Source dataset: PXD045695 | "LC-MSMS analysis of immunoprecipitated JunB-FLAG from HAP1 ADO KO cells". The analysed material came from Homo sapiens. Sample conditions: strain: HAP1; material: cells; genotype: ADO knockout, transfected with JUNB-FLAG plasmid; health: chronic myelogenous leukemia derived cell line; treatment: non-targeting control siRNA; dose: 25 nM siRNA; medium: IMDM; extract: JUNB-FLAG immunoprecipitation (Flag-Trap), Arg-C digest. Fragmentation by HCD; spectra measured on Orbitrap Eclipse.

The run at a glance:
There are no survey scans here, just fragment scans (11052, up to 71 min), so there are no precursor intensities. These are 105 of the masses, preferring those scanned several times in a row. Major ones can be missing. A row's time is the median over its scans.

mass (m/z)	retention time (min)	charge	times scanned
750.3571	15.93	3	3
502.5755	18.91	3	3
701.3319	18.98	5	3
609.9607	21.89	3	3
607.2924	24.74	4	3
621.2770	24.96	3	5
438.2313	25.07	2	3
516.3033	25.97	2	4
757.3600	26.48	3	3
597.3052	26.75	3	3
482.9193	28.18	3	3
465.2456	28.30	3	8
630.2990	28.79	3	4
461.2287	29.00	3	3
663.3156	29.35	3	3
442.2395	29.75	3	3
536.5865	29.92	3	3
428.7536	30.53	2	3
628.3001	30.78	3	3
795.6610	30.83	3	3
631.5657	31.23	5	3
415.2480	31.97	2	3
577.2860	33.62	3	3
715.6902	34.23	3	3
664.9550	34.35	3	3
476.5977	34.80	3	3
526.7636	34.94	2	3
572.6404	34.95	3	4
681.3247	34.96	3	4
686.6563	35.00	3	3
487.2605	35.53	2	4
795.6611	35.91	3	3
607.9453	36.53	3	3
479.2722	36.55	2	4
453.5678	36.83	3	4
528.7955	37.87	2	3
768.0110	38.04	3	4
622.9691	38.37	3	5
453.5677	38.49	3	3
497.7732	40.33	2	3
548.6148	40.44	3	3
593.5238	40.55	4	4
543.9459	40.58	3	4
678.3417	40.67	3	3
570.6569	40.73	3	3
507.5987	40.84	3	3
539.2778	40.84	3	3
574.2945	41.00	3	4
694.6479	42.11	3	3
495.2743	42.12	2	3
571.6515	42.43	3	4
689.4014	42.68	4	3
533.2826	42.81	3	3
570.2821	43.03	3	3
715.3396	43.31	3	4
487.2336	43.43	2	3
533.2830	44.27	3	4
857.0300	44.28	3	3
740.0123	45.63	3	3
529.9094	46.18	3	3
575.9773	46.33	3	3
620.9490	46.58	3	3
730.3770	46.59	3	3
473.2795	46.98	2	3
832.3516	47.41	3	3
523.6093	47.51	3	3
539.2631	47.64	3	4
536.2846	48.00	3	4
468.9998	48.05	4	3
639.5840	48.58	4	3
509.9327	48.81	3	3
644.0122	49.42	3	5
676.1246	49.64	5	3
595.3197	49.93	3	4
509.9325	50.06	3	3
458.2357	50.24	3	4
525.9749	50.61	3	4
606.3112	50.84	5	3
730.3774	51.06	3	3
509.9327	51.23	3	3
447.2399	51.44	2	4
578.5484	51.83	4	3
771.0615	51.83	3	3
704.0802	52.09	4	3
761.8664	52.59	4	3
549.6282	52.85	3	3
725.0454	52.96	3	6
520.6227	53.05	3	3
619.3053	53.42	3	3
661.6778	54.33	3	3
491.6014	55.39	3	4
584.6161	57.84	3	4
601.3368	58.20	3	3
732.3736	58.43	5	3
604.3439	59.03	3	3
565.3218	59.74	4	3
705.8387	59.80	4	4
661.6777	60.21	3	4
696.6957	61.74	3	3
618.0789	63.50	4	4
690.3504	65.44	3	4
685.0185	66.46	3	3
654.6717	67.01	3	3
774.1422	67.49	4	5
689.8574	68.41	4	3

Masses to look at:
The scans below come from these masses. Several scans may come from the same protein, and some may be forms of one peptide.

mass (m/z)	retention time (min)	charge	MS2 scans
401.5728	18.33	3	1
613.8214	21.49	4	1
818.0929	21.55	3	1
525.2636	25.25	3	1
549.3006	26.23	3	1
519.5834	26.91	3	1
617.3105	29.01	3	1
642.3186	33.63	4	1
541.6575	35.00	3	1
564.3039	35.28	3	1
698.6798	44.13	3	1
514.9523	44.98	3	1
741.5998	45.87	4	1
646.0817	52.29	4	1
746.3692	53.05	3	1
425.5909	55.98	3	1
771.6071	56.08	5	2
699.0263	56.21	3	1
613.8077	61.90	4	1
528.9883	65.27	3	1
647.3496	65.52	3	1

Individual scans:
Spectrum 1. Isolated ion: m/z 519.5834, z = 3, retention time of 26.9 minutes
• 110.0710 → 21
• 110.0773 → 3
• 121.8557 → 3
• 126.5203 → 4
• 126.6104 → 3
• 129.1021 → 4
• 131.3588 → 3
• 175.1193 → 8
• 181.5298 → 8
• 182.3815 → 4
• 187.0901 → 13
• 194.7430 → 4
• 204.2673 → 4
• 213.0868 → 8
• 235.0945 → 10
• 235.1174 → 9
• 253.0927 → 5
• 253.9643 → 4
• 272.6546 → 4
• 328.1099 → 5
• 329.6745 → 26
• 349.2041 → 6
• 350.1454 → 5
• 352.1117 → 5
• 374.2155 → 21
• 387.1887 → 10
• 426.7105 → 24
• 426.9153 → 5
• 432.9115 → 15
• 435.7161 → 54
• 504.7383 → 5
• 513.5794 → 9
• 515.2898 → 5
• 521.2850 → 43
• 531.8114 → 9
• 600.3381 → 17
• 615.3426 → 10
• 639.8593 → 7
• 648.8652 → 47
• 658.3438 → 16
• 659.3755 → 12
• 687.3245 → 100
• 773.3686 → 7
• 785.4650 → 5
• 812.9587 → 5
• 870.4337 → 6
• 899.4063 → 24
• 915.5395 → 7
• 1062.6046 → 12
Assigned peaks: 175.1193 is y1, 374.2155 is y3, 521.2850 is y4, 658.3438 is y5, 329.6745 is y5²⁺, 773.3686 is y6, 387.1887 is y6²⁺, 435.7161 is y7²⁺, 687.3245 is b6, 899.4063 is b8, 426.7105 is y7-H2O²⁺, 513.5794 is p-H2O³⁺, 213.0868 is DP internal, 253.0927 is DH internal, 350.1454 is PDH internal, 110.0710 is immonium H
Matches:
1. ASRWADPDHFAQR [0.99]
From: Exostosin-1 (EXT1, Q16394)

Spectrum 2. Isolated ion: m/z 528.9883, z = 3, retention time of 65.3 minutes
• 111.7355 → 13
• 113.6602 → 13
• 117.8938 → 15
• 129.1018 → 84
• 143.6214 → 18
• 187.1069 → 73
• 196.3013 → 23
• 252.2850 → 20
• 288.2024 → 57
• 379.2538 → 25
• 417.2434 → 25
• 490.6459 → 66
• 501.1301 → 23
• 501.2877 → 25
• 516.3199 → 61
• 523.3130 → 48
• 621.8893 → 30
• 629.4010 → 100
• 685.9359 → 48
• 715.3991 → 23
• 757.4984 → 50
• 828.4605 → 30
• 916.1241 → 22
Assigned peaks: 288.2024 is y2, 417.2434 is y3, 516.3199 is y4, 629.4010 is y5, 757.4984 is y6, 379.2538 is y6²⁺, 621.8893 is y10²⁺, 685.9359 is y11²⁺, 490.6459 is y12³⁺, 715.3991 is b6, 828.4605 is b7, 187.1069 is a2, 523.3130 is p-NH3³⁺, 501.2877 is KQML internal
Matches:
1. DVKQMLLKLVELR [0.99]
From: Polyadenylate-binding protein-interacting protein 1 (PAIP1, Q9H074)

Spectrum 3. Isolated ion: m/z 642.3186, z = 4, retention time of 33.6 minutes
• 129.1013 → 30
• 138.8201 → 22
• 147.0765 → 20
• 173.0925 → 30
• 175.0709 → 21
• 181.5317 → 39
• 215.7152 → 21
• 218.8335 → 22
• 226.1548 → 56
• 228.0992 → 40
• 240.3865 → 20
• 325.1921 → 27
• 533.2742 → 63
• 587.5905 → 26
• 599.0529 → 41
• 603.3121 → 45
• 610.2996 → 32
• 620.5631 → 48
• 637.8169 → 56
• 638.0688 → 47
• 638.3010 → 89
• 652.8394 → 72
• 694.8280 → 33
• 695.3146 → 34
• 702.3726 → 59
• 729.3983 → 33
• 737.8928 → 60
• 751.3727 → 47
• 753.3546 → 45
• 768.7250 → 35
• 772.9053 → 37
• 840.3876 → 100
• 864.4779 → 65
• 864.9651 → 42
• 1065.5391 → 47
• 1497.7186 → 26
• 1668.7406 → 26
Assigned peaks: 147.0765 is y1, 753.3546 is y6, 840.3876 is y7, 1065.5391 is y9, 533.2742 is y9²⁺, 620.5631 is y22⁴⁺, 175.0709 is b2, 603.3121 is b6, 694.8280 is b13²⁺, 751.3727 is b14²⁺, 228.0992 is b3-H2O, 637.8169 is p-H2O⁴⁺, 638.0688 is p-NH3⁴⁺
Matches:
1. SSAQTKSEGFHDILPKSSDTFRQ [0.90]
From: MAP7 domain-containing protein 3 (MAP7D3, Q8IWC1)

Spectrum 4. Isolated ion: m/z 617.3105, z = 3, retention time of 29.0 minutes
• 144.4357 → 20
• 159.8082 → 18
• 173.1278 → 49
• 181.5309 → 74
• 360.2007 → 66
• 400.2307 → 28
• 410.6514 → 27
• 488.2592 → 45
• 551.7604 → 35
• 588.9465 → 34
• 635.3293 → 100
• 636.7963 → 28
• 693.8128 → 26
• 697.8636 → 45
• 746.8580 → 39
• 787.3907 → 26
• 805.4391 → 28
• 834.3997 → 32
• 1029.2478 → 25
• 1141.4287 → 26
Assigned peaks: 360.2007 is y3, 488.2592 is y4, 635.3293 is y5, 805.4391 is y7, 551.7604 is b10²⁺, 173.1278 is a2
Matches:
1. TVKHFSTEDGIFQGQR [0.90]
From: WD repeat-containing protein 74 (WDR74, Q6RFH5)

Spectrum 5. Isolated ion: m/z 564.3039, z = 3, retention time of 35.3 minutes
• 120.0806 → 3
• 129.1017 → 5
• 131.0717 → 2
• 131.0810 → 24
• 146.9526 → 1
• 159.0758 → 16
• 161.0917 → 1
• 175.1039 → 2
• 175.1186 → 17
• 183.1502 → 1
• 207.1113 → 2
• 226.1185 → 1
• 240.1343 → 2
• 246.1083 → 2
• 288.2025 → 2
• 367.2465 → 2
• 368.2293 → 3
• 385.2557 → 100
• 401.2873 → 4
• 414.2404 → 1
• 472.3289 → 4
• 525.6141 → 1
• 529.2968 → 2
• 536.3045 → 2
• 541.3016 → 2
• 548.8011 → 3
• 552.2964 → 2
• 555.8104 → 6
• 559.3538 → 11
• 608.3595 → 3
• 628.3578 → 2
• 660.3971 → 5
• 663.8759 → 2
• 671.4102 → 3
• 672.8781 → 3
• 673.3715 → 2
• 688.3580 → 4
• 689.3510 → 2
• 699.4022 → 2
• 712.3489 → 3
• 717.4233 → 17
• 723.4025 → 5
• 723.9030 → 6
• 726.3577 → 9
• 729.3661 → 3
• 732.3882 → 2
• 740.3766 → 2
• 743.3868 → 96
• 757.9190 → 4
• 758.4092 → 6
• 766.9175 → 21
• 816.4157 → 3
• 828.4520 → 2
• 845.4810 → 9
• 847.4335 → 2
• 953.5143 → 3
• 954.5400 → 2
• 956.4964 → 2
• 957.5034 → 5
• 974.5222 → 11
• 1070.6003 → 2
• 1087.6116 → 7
Assigned peaks: 175.1186 is y1, 288.2025 is y2, 401.2873 is y3, 472.3289 is y4, 559.3538 is y5, 660.3971 is y6, 717.4233 is y7, 845.4810 is y8, 974.5222 is y9, 1087.6116 is y10, 608.3595 is y11²⁺, 672.8781 is y12²⁺, 723.4025 is y13²⁺, 766.9175 is y14²⁺, 159.0758 is b2, 246.1083 is b3, 828.4520 is y8-NH3, 414.2404 is y8-H2O²⁺, 957.5034 is y9-NH3, 663.8759 is y12-H2O²⁺, 757.9190 is y14-H2O²⁺, 758.4092 is y14-NH3²⁺, 131.0810 is a2, 723.9030 is y13²⁺ isotope
Matches:
1. SASTEKLEQGTSALIR [0.99]
From: MAP7 domain-containing protein 3 (MAP7D3, Q8IWC1)

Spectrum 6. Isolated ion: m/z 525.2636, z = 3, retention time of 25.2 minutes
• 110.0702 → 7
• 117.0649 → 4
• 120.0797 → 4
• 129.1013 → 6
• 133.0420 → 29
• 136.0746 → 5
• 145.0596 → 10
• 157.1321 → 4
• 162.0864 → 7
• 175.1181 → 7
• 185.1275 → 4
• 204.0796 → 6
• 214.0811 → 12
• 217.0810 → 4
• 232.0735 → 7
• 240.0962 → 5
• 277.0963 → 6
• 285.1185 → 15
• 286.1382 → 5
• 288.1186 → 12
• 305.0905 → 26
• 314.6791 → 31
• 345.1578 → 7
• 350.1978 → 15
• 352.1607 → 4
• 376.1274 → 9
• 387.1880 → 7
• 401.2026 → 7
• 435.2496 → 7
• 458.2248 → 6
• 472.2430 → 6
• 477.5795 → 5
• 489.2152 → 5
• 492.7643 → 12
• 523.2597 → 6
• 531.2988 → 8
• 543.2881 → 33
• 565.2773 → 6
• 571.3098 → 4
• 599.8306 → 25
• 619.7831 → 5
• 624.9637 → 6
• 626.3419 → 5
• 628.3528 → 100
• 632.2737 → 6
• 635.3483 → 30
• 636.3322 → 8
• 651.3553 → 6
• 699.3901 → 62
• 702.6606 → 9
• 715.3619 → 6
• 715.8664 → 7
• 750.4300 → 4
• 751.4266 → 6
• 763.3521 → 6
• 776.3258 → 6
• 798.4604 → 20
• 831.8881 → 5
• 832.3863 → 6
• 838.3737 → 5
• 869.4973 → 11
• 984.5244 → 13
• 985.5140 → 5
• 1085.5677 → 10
Assigned peaks: 175.1181 is y1, 531.2988 is y5, 628.3528 is y6, 314.6791 is y6²⁺, 699.3901 is y7, 350.1978 is y7²⁺, 798.4604 is y8, 869.4973 is y9, 435.2496 is y9²⁺, 984.5244 is y10, 492.7643 is y10²⁺, 1085.5677 is y11, 543.2881 is y11²⁺, 599.8306 is y12²⁺, 635.3483 is y13²⁺, 715.3619 is y14²⁺, 145.0596 is b2, 305.0905 is b3, 376.1274 is b4, 489.2152 is b5, 776.3258 is b8, 626.3419 is y13-H2O²⁺, 117.0649 is a2, 277.0963 is a3, 157.1321 is AL-CO internal, 185.1275 is AL internal, 204.0796 is C[+57.0215]A-CO internal, 217.0810 is TD internal, 232.0735 is C[+57.0215]A internal, 286.1382 is DAV internal, 288.1186 is TDA internal, 345.1578 is C[+57.0215]AL internal, 387.1880 is TDAV internal, 401.2026 is ALTD internal, 133.0420 is immonium C(cam), 715.8664 is y14²⁺ isotope
Matches:
1. SGC[+57.0215]ALTDAVAPGNKGR [0.99]
From: Ribosome quality control complex subunit TCF25 (TCF25, Q9BQ70)

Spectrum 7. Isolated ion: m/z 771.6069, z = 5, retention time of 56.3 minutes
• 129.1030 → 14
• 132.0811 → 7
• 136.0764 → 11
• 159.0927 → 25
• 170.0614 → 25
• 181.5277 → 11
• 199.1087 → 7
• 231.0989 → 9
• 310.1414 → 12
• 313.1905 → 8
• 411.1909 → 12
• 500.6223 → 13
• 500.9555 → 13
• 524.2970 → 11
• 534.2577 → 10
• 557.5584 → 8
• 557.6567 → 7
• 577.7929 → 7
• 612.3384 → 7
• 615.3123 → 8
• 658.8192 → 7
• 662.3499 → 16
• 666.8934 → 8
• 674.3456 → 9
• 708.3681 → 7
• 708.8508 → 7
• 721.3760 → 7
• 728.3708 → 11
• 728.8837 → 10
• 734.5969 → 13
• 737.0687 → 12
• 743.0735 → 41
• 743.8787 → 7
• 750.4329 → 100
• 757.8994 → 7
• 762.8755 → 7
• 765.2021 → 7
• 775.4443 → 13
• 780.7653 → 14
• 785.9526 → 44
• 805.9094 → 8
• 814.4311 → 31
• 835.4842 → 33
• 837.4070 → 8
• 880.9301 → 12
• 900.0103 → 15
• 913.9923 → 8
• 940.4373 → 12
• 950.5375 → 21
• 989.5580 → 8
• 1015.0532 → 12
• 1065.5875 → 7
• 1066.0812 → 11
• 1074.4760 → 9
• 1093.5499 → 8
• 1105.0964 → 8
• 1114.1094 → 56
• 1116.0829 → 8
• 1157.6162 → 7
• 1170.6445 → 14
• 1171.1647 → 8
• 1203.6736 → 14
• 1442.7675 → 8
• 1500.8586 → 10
Assigned peaks: 534.2577 is y4, 662.3499 is y5, 775.4443 is y6, 989.5580 is y8, 1203.6736 is y10, 750.4329 is y13²⁺, 500.6223 is y13³⁺, 785.9526 is y14²⁺, 524.2970 is y14³⁺, 835.4842 is y15²⁺, 900.0103 is y16²⁺, 950.5375 is y17²⁺, 1015.0532 is y18²⁺, 1065.5875 is y19²⁺, 1114.1094 is y20²⁺, 743.0735 is y20³⁺, 1170.6445 is y21²⁺, 780.7653 is y21³⁺, 1074.4760 is b10, 658.8192 is b12²⁺, 757.8994 is b14²⁺, 814.4311 is b15²⁺, 1105.0964 is y20-H2O²⁺, 805.9094 is b15-NH3²⁺, 199.1087 is PT internal, 231.0989 is TE internal, 313.1905 is NVV internal, 612.3384 is PAKDVT internal, 159.0927 is immonium W, 500.9555 is y13³⁺ isotope, 1066.0812 is y19²⁺ isotope
Matches:
1. WPTETDVSSAKNVVLPTETEVAPAKDVTLLKETER [0.90]
From: Microtubule-associated protein 4 (MAP4, P27816)

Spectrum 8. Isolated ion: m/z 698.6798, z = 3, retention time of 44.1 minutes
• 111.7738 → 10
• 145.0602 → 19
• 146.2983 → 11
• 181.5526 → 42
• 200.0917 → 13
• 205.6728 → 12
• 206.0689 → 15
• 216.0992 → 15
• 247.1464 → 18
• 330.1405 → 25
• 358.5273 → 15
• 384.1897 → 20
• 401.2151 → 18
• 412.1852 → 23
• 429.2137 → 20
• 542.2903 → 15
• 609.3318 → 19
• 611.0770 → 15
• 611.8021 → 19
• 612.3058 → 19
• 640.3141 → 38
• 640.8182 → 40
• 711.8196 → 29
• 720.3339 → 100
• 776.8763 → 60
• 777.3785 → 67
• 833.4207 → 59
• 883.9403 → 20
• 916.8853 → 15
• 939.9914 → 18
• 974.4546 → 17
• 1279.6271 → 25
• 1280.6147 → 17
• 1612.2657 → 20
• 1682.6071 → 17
Assigned peaks: 609.3318 is y5, 611.8021 is y11²⁺, 1279.6271 is y12, 640.3141 is y12²⁺, 720.3339 is y13²⁺, 776.8763 is y14²⁺, 833.4207 is y15²⁺, 145.0602 is b2, 216.0992 is b3, 330.1405 is b4, 429.2137 is b5, 542.2903 is b6, 711.8196 is y13-NH3²⁺, 412.1852 is b5-NH3, 401.2151 is a5, 612.3058 is y11²⁺ isotope, 640.8182 is y12²⁺ isotope, 777.3785 is y14²⁺ isotope
Matches:
1. SGANVLIC[+57.0215]GPNGC[+57.0215]GKSSLFR [0.90]
From: ATP-binding cassette sub-family D member 3 (ABCD3, P28288)

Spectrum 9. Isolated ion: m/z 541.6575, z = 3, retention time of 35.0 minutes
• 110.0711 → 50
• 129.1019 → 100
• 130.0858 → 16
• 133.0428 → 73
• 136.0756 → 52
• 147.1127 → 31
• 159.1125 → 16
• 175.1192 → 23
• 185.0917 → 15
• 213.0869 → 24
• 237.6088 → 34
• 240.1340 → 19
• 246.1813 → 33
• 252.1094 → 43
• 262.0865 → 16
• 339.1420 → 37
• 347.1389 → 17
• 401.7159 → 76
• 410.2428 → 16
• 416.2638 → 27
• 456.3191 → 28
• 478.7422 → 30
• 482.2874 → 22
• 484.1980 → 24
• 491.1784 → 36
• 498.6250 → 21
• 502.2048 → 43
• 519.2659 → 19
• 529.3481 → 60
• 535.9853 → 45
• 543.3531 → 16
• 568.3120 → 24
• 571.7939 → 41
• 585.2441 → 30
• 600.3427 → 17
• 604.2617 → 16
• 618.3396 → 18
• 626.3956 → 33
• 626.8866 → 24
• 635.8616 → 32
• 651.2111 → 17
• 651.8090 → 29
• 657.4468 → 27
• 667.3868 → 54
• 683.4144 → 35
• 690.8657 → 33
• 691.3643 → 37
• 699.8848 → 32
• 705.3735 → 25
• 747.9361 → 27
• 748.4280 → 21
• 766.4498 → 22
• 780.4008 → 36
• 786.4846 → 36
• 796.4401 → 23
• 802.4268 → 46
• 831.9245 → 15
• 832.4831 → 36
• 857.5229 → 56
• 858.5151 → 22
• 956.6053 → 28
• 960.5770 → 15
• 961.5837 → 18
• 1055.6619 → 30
Assigned peaks: 416.2638 is y3, 529.3481 is y4, 657.4468 is y5, 786.4846 is y6, 857.5229 is y7, 1055.6619 is y9, 626.3956 is y11²⁺, 683.4144 is y12²⁺, 747.9361 is y13²⁺, 568.3120 is b5, 667.3868 is b6, 766.4498 is b7, 240.1340 is b2-H2O, 410.2428 is b8-H2O²⁺, 535.9853 is p-NH3³⁺
Matches:
1. KENPVVVAEKIQRI [0.99]
From: AN1-type zinc finger protein 5 (ZFAND5, O76080)

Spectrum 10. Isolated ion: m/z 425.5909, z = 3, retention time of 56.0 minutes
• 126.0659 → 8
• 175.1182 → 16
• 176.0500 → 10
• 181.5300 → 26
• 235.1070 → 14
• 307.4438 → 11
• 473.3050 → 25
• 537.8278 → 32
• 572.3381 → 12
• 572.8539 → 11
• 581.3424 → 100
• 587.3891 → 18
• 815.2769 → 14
Assigned peaks: 175.1182 is y1, 473.3050 is y8²⁺, 537.8278 is y9²⁺, 581.3424 is y10²⁺, 572.3381 is y10-H2O²⁺
Matches:
1. LSELRLLFGAR [0.90]
From: Carbonic anhydrase-related protein 11 (CA11, O75493)

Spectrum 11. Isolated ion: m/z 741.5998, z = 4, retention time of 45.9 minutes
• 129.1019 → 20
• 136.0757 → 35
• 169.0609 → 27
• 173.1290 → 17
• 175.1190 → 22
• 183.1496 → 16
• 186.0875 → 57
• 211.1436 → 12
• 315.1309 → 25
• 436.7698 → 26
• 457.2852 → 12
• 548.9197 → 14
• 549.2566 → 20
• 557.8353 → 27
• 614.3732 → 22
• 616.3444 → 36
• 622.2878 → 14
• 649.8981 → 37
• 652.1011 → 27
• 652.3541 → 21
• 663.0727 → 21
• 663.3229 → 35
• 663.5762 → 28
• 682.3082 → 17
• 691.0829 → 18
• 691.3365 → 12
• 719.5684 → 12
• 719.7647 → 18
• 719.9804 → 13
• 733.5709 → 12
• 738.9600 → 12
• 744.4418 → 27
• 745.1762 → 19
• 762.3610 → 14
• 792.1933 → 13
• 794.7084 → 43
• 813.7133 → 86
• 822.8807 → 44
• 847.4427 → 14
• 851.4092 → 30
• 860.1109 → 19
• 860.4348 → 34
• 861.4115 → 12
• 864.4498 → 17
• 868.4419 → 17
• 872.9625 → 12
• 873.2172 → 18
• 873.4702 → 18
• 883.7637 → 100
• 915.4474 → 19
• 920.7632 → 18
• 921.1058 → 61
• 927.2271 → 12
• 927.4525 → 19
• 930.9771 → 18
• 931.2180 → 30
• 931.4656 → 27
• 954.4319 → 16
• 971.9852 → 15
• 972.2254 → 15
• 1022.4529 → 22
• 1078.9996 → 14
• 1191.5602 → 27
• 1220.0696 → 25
Assigned peaks: 175.1190 is y1, 457.2852 is y4, 915.4474 is y8, 822.8807 is y14²⁺, 548.9197 is y14³⁺, 1022.4529 is y17²⁺, 1078.9996 is y18²⁺, 762.3610 is y20³⁺, 1191.5602 is y21²⁺, 794.7084 is y21³⁺, 1220.0696 is y22²⁺, 813.7133 is y22³⁺, 851.4092 is y23³⁺, 883.7637 is y24³⁺, 663.0727 is y24⁴⁺, 186.0875 is b2, 315.1309 is b3, 169.0609 is b2-NH3, 549.2566 is y14³⁺ isotope, 663.3229 is y24⁴⁺ isotope, 663.5762 is y24⁴⁺ 2nd isotope
Matches:
1. GQEPLGPGALHFDLRDDDDAEEEGPKR [0.90]
From: Ribosome quality control complex subunit TCF25 (TCF25, Q9BQ70)

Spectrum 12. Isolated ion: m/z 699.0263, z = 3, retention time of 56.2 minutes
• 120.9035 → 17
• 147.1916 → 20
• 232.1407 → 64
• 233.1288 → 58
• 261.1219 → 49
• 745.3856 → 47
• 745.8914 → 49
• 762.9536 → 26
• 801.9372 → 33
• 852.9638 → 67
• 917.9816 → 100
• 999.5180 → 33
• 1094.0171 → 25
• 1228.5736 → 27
Assigned peaks: 232.1407 is y2, 745.3856 is y13²⁺, 801.9372 is y14²⁺, 917.9816 is y16²⁺, 999.5180 is y17²⁺, 261.1219 is b2, 233.1288 is a2, 745.8914 is y13²⁺ isotope
Matches:
1. PYMTLGTLRDQVIYPDGR [0.90]
From: ATP-binding cassette sub-family D member 3 (ABCD3, P28288)

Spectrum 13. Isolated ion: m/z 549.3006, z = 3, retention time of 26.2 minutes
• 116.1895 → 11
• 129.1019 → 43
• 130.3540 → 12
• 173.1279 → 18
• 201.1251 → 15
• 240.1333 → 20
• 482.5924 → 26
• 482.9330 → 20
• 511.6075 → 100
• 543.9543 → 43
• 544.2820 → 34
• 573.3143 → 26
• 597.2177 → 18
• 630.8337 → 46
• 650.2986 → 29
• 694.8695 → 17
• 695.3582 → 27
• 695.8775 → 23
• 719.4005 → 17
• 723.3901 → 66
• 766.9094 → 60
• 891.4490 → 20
Assigned peaks: 573.3143 is y9²⁺, 630.8337 is y10²⁺, 694.8695 is y11²⁺, 723.3901 is y12²⁺, 766.9094 is y13²⁺, 511.6075 is y13³⁺, 201.1251 is b2, 240.1333 is b3-H2O, 173.1279 is a2
Matches:
1. LSGKDTEQIRETLR [0.90]
From: Suppressor of fused homolog (SUFU, Q9UMX1)

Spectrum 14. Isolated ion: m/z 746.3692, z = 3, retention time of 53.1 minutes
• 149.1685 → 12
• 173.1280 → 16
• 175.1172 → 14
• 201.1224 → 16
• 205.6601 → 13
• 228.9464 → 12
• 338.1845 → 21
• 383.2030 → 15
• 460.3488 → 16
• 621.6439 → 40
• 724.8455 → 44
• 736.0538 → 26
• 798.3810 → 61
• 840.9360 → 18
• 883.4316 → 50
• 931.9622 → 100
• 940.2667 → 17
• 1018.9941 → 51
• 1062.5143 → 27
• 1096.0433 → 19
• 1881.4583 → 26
Assigned peaks: 175.1172 is y1, 724.8455 is y14²⁺, 798.3810 is y15²⁺, 883.4316 is y17²⁺, 931.9622 is y18²⁺, 1018.9941 is y20²⁺, 1062.5143 is y21²⁺, 201.1224 is b2, 173.1280 is a2
Matches:
1. LSSSPGLFGAFSVRGNEPGSDR [0.90]
From: Regulation of nuclear pre-mRNA domain-containing protein 2 (RPRD2, Q5VT52)

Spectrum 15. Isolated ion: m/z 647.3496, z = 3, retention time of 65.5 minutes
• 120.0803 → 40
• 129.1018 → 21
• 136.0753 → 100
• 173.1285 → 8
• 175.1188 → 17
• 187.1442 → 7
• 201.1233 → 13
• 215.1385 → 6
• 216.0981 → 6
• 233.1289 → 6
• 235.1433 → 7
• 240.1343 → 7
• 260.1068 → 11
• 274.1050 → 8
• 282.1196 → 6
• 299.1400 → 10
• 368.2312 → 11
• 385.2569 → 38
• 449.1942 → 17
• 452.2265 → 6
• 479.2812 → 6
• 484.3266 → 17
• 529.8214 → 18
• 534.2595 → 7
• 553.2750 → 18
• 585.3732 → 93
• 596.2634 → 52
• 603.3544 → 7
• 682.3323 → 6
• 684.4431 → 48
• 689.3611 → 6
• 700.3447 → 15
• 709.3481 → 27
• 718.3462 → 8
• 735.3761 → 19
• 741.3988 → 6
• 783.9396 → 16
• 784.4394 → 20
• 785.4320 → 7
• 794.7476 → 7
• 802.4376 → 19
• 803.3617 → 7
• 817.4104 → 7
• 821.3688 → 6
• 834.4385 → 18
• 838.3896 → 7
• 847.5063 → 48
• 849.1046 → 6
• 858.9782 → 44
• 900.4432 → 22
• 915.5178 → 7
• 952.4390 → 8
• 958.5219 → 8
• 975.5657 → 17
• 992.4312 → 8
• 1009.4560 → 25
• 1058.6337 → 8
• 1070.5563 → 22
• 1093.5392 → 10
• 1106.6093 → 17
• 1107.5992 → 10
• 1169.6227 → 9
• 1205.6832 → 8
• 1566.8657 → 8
Assigned peaks: 175.1188 is y1, 385.2569 is y3, 484.3266 is y4, 585.3732 is y5, 684.4431 is y6, 847.5063 is y7, 975.5657 is y8, 1106.6093 is y9, 1205.6832 is y10, 201.1233 is b2, 735.3761 is b7, 834.4385 is b8, 1093.5392 is b10, 368.2312 is y3-NH3, 479.2812 is y8-H2O²⁺, 240.1343 is b3-H2O, 718.3462 is b7-NH3, 817.4104 is b8-NH3, 173.1285 is a2, 216.0981 is TN internal, 260.1068 is MQ internal, 136.0753 is immonium Y
Matches:
1. VTGVTNYVMQYVTVPLR [0.99]
From: MAP7 domain-containing protein 3 (MAP7D3, Q8IWC1)
Another precursor seems to contribute: TGDFLGETIGNELFNC[+57.0215]R (3+), giving 274.1050 is b3, 449.1942 is y3, 534.2595 is b5, 596.2634 is y4, 709.3481 is y5, 821.3688 is b8, 838.3896 is y6, 952.4390 is y7, 1009.4560 is y8

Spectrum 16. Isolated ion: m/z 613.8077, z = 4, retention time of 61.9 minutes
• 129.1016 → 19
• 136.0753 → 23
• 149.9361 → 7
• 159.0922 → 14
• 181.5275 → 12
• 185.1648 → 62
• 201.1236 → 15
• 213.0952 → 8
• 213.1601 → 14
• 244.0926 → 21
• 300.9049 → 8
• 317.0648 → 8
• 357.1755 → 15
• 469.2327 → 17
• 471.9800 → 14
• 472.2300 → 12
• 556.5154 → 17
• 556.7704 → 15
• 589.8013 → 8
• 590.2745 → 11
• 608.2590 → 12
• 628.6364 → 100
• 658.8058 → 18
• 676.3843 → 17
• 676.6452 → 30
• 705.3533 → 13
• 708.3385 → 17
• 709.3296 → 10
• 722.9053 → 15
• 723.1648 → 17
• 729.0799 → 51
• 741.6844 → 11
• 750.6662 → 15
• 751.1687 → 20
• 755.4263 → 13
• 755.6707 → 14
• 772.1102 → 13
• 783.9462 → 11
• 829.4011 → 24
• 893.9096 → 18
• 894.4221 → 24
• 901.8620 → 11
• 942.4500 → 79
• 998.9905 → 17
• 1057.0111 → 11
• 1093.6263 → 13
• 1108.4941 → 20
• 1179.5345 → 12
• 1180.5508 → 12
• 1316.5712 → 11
Assigned peaks: 608.2590 is y4, 1108.4941 is y8, 1179.5345 is y9, 590.2745 is y9²⁺, 658.8058 is y10²⁺, 708.3385 is y11²⁺, 829.4011 is y13²⁺, 893.9096 is y14²⁺, 942.4500 is y15²⁺, 628.6364 is y15³⁺, 998.9905 is y16²⁺, 213.1601 is b2, 185.1648 is a2, 244.0926 is QD internal, 357.1755 is QDL internal, 469.2327 is LPEE internal, 705.3533 is PEELVH internal, 159.0922 is immonium W
Matches:
1. LVQDLPEELVHAGWEKC[+57.0215]WSR [0.99]
From: mRNA (2'-O-methyladenosine-N(6)-)-methyltransferase (PCIF1, Q9H4Z3)

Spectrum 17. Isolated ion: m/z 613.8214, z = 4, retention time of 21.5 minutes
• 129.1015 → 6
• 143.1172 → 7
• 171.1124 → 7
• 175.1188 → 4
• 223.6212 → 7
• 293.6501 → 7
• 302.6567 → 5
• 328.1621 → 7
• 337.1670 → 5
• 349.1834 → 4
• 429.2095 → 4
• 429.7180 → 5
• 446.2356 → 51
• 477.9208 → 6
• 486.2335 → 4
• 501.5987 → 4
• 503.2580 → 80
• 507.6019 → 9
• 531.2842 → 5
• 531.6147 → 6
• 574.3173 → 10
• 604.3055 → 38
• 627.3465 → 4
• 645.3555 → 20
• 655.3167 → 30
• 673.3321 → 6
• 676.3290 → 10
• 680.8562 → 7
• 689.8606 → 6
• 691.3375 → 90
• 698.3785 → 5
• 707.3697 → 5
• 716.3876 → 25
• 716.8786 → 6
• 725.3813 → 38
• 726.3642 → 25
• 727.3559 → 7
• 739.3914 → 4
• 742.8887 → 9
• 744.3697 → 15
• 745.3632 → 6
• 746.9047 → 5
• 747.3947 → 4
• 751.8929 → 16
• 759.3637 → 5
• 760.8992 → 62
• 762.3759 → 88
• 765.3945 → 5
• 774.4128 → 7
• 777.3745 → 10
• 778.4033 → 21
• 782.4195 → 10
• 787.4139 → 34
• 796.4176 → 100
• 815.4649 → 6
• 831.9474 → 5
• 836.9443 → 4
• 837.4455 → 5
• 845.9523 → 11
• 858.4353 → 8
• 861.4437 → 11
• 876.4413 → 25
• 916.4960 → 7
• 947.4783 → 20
Assigned peaks: 175.1188 is y1, 349.1834 is y3, 446.2356 is y4, 223.6212 is y4²⁺, 503.2580 is y5, 604.3055 is y6, 302.6567 is y6²⁺, 691.3375 is y7, 762.3759 is y8, 861.4437 is y9, 676.3290 is b7, 777.3745 is b8, 876.4413 is b9, 947.4783 is b10, 689.8606 is b14²⁺, 725.3813 is b15²⁺, 760.8992 is b16²⁺, 507.6019 is b16³⁺, 796.4176 is b17²⁺, 531.2842 is b17³⁺, 845.9523 is b18²⁺, 486.2335 is y5-NH3, 293.6501 is y6-H2O²⁺, 673.3321 is y7-H2O, 337.1670 is y7-H2O²⁺, 744.3697 is y8-H2O, 429.2095 is b5-H2O, 759.3637 is b8-H2O, 858.4353 is b9-H2O, 429.7180 is b9-H2O²⁺, 680.8562 is b14-H2O²⁺, 751.8929 is b16-H2O²⁺, 787.4139 is b17-H2O²⁺, 836.9443 is b18-H2O²⁺, 837.4455 is b18-NH3²⁺, 143.1172 is VA-CO internal, 171.1124 is VA internal, 531.6147 is b17³⁺ isotope
Matches:
1. SGSKSTQTVAKTTTAAAVASTGPSSR [0.99]
From: Microtubule-associated protein 4 (MAP4, P27816)

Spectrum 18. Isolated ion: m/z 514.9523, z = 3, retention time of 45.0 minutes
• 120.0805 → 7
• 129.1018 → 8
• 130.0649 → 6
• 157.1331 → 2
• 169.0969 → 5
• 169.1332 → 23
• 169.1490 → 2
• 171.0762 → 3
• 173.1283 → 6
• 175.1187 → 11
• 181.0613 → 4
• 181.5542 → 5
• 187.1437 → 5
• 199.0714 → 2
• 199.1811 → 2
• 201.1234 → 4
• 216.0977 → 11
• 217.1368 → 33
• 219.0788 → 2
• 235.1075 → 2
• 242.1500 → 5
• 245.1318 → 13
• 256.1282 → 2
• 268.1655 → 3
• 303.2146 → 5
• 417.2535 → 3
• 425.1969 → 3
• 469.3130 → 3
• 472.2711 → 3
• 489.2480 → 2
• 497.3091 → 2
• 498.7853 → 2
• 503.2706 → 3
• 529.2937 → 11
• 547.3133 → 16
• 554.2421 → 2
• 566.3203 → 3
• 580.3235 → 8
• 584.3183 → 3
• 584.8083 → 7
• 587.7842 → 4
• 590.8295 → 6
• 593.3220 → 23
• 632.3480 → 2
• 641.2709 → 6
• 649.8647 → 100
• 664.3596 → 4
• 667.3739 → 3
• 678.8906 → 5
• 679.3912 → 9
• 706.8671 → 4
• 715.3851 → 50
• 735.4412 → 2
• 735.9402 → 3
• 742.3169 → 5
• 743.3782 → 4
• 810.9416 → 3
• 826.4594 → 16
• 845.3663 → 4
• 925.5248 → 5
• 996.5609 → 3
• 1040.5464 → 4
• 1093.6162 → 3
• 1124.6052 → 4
Assigned peaks: 175.1187 is y1, 472.2711 is y7²⁺, 529.2937 is y8²⁺, 593.3220 is y9²⁺, 649.8647 is y10²⁺, 715.3851 is y11²⁺, 245.1318 is b2, 925.5248 is y7-H2O, 1040.5464 is y8-NH3, 584.3183 is y9-H2O²⁺, 584.8083 is y9-NH3²⁺, 706.8671 is y11-NH3²⁺, 217.1368 is a2, 242.1500 is LQ internal
Matches:
1. IMLQNLQERLER [0.99]
From: MAP7 domain-containing protein 3 (MAP7D3, Q8IWC1)
Another precursor seems to contribute: SQFSPAVFVYKGGR (3+), giving 216.0977 is b2, 580.3235 is y5, 679.3912 is y6, 826.4594 is y7, 996.5609 is y9, 1093.6162 is y10

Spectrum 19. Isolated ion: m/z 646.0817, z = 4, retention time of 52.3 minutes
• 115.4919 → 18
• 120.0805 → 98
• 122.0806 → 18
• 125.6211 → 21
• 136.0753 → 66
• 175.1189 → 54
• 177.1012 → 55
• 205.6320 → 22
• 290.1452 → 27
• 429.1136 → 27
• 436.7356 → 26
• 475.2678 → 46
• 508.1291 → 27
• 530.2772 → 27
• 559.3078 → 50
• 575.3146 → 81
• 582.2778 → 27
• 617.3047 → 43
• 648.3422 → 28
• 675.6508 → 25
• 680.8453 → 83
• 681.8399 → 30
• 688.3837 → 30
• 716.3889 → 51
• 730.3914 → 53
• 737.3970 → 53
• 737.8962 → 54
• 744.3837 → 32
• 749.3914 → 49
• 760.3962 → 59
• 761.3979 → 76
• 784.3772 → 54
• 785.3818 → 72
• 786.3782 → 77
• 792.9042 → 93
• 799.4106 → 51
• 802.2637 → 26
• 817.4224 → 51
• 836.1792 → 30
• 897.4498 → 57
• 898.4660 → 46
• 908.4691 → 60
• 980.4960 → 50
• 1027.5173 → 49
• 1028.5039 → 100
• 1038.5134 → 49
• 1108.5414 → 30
Assigned peaks: 175.1189 is y1, 290.1452 is y2, 680.8453 is y13²⁺, 737.3970 is y14²⁺, 530.2772 is b4, 617.3047 is b5, 730.3914 is b6, 817.4224 is b7, 980.4960 is b8, 1108.5414 is b9, 792.9042 is y15-NH3²⁺, 799.4106 is b7-H2O, 136.0753 is immonium Y, 737.8962 is y14²⁺ isotope
Matches:
1. MRLESLSYQLSGLQKQASAAEDR [0.90]
From: Lamin-B2 (LMNB2, Q03252)

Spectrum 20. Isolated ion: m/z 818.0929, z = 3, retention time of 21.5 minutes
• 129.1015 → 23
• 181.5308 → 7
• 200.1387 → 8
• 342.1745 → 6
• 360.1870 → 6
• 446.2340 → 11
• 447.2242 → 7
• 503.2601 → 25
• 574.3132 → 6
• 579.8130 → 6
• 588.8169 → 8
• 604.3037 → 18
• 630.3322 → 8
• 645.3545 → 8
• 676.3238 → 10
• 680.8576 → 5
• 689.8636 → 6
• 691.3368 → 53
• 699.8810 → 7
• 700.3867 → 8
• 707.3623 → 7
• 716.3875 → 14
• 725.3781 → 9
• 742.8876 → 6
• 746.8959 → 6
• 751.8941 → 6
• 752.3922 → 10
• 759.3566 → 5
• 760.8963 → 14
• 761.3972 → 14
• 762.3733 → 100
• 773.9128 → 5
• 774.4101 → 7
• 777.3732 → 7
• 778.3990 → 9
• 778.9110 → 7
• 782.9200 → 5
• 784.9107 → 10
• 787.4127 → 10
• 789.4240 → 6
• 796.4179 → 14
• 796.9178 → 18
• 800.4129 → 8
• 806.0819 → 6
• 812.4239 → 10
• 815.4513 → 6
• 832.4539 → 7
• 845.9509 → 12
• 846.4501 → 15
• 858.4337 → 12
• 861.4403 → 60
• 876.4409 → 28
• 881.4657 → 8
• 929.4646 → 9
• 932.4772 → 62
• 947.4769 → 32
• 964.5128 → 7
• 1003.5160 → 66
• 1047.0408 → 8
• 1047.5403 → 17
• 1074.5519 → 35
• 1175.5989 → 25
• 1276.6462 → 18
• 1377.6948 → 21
The same neutral mass as scan 17, in a different charge state and at about the same time. Shared peaks include that scan's b17²⁺, b18²⁺, y4, y5, y6, y7, y8 and y9.
Assigned peaks: 446.2340 is y4, 503.2601 is y5, 604.3037 is y6, 691.3368 is y7, 762.3733 is y8, 861.4403 is y9, 932.4772 is y10, 1003.5160 is y11, 1074.5519 is y12, 1175.5989 is y13, 1276.6462 is y14, 1377.6948 is y15, 1047.0408 is y22²⁺, 360.1870 is b4, 676.3238 is b7, 777.3732 is b8, 876.4409 is b9, 947.4769 is b10, 588.8169 is b12²⁺, 689.8636 is b14²⁺, 725.3781 is b15²⁺, 760.8963 is b16²⁺, 796.4179 is b17²⁺, 845.9509 is b18²⁺, 881.4657 is b19²⁺, 342.1745 is b4-H2O, 759.3566 is b8-H2O, 858.4337 is b9-H2O, 929.4646 is b10-H2O, 579.8130 is b12-H2O²⁺, 630.3322 is b13-H2O²⁺, 680.8576 is b14-H2O²⁺, 751.8941 is b16-H2O²⁺, 752.3922 is b16-NH3²⁺, 787.4127 is b17-H2O²⁺, 200.1387 is AK internal, 761.3972 is b16²⁺ isotope, 796.9178 is b17²⁺ isotope, 846.4501 is b18²⁺ isotope, 1047.5403 is y22²⁺ isotope
Matches:
1. SGSKSTQTVAKTTTAAAVASTGPSSR [0.99]
From: Microtubule-associated protein 4 (MAP4, P27816)

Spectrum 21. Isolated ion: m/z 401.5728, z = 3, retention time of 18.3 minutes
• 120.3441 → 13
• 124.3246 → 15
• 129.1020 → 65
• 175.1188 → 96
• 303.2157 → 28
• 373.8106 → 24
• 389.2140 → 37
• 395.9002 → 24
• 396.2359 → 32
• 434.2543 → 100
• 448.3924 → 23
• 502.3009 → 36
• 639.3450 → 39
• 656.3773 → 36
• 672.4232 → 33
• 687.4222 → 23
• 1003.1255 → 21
Assigned peaks: 175.1188 is y1, 303.2157 is y2, 434.2543 is y3, 656.3773 is b5, 639.3450 is b5-NH3, 395.9002 is p-NH3³⁺, 396.2359 is p-NH3³⁺ isotope
Matches:
1. KRLEEIMKR [0.45]
2. KRIEEIMKR [0.45]
Mass alone cannot separate the I and L versions.
From: MAP7 domain-containing protein 3 (MAP7D3, Q8IWC1) (or a close relative)

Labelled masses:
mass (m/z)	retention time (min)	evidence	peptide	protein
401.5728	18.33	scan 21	KRLEEIMKR (I or L uncertain)	MAP7D3 (or a close relative)
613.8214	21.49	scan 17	SGSKSTQTVAKTTTAAAVASTGPSSR	MAP4
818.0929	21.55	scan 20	SGSKSTQTVAKTTTAAAVASTGPSSR	MAP4
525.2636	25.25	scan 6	SGC[+57.0215]ALTDAVAPGNKGR	TCF25
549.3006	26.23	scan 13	LSGKDTEQIRETLR	SUFU
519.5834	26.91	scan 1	ASRWADPDHFAQR	EXT1
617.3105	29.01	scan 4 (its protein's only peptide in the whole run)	TVKHFSTEDGIFQGQR	WDR74 (rests on one peptide)
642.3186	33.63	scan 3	SSAQTKSEGFHDILPKSSDTFRQ	MAP7D3
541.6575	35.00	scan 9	KENPVVVAEKIQRI	ZFAND5
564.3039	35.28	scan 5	SASTEKLEQGTSALIR	MAP7D3
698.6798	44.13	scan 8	SGANVLIC[+57.0215]GPNGC[+57.0215]GKSSLFR	ABCD3
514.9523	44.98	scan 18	IMLQNLQERLER	MAP7D3
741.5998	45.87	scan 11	GQEPLGPGALHFDLRDDDDAEEEGPKR	TCF25
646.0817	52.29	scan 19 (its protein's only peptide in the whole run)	MRLESLSYQLSGLQKQASAAEDR	LMNB2 (rests on one peptide)
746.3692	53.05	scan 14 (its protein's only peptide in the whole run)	LSSSPGLFGAFSVRGNEPGSDR	RPRD2 (rests on one peptide)
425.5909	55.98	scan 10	LSELRLLFGAR	CA11
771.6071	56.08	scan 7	WPTETDVSSAKNVVLPTETEVAPAKDVTLLKETER	MAP4
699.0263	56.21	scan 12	PYMTLGTLRDQVIYPDGR	ABCD3
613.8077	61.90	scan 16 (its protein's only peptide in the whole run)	LVQDLPEELVHAGWEKC[+57.0215]WSR	PCIF1 (rests on one peptide)
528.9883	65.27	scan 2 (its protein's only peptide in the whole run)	DVKQMLLKLVELR	PAIP1 (rests on one peptide)
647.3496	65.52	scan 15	VTGVTNYVMQYVTVPLR	MAP7D3

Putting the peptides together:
- Scans 3, 5, 15, 18 and 21: 5 peptides of MAP7 domain-containing protein 3 (MAP7D3, Q8IWC1). These scans cover residues 183-198, 246-262, 700-711, 713-721 and 854-876 of its 876 residues. 1 of the peptides could also come from a close relative.
- Scans 6 and 11: 2 peptides of Ribosome quality control complex subunit TCF25 (TCF25, Q9BQ70). These scans cover residues 15-41 and 81-96 of its 676 residues.
- Scans 7, 17 and 20: 2 peptides of Microtubule-associated protein 4 (MAP4, P27816). These scans cover residues 322-356 and 799-824 of its 1152 residues.
- Scans 8 and 12: 2 peptides of ATP-binding cassette sub-family D member 3 (ABCD3, P28288). These scans cover residues 465-484 and 512-529 of its 659 residues.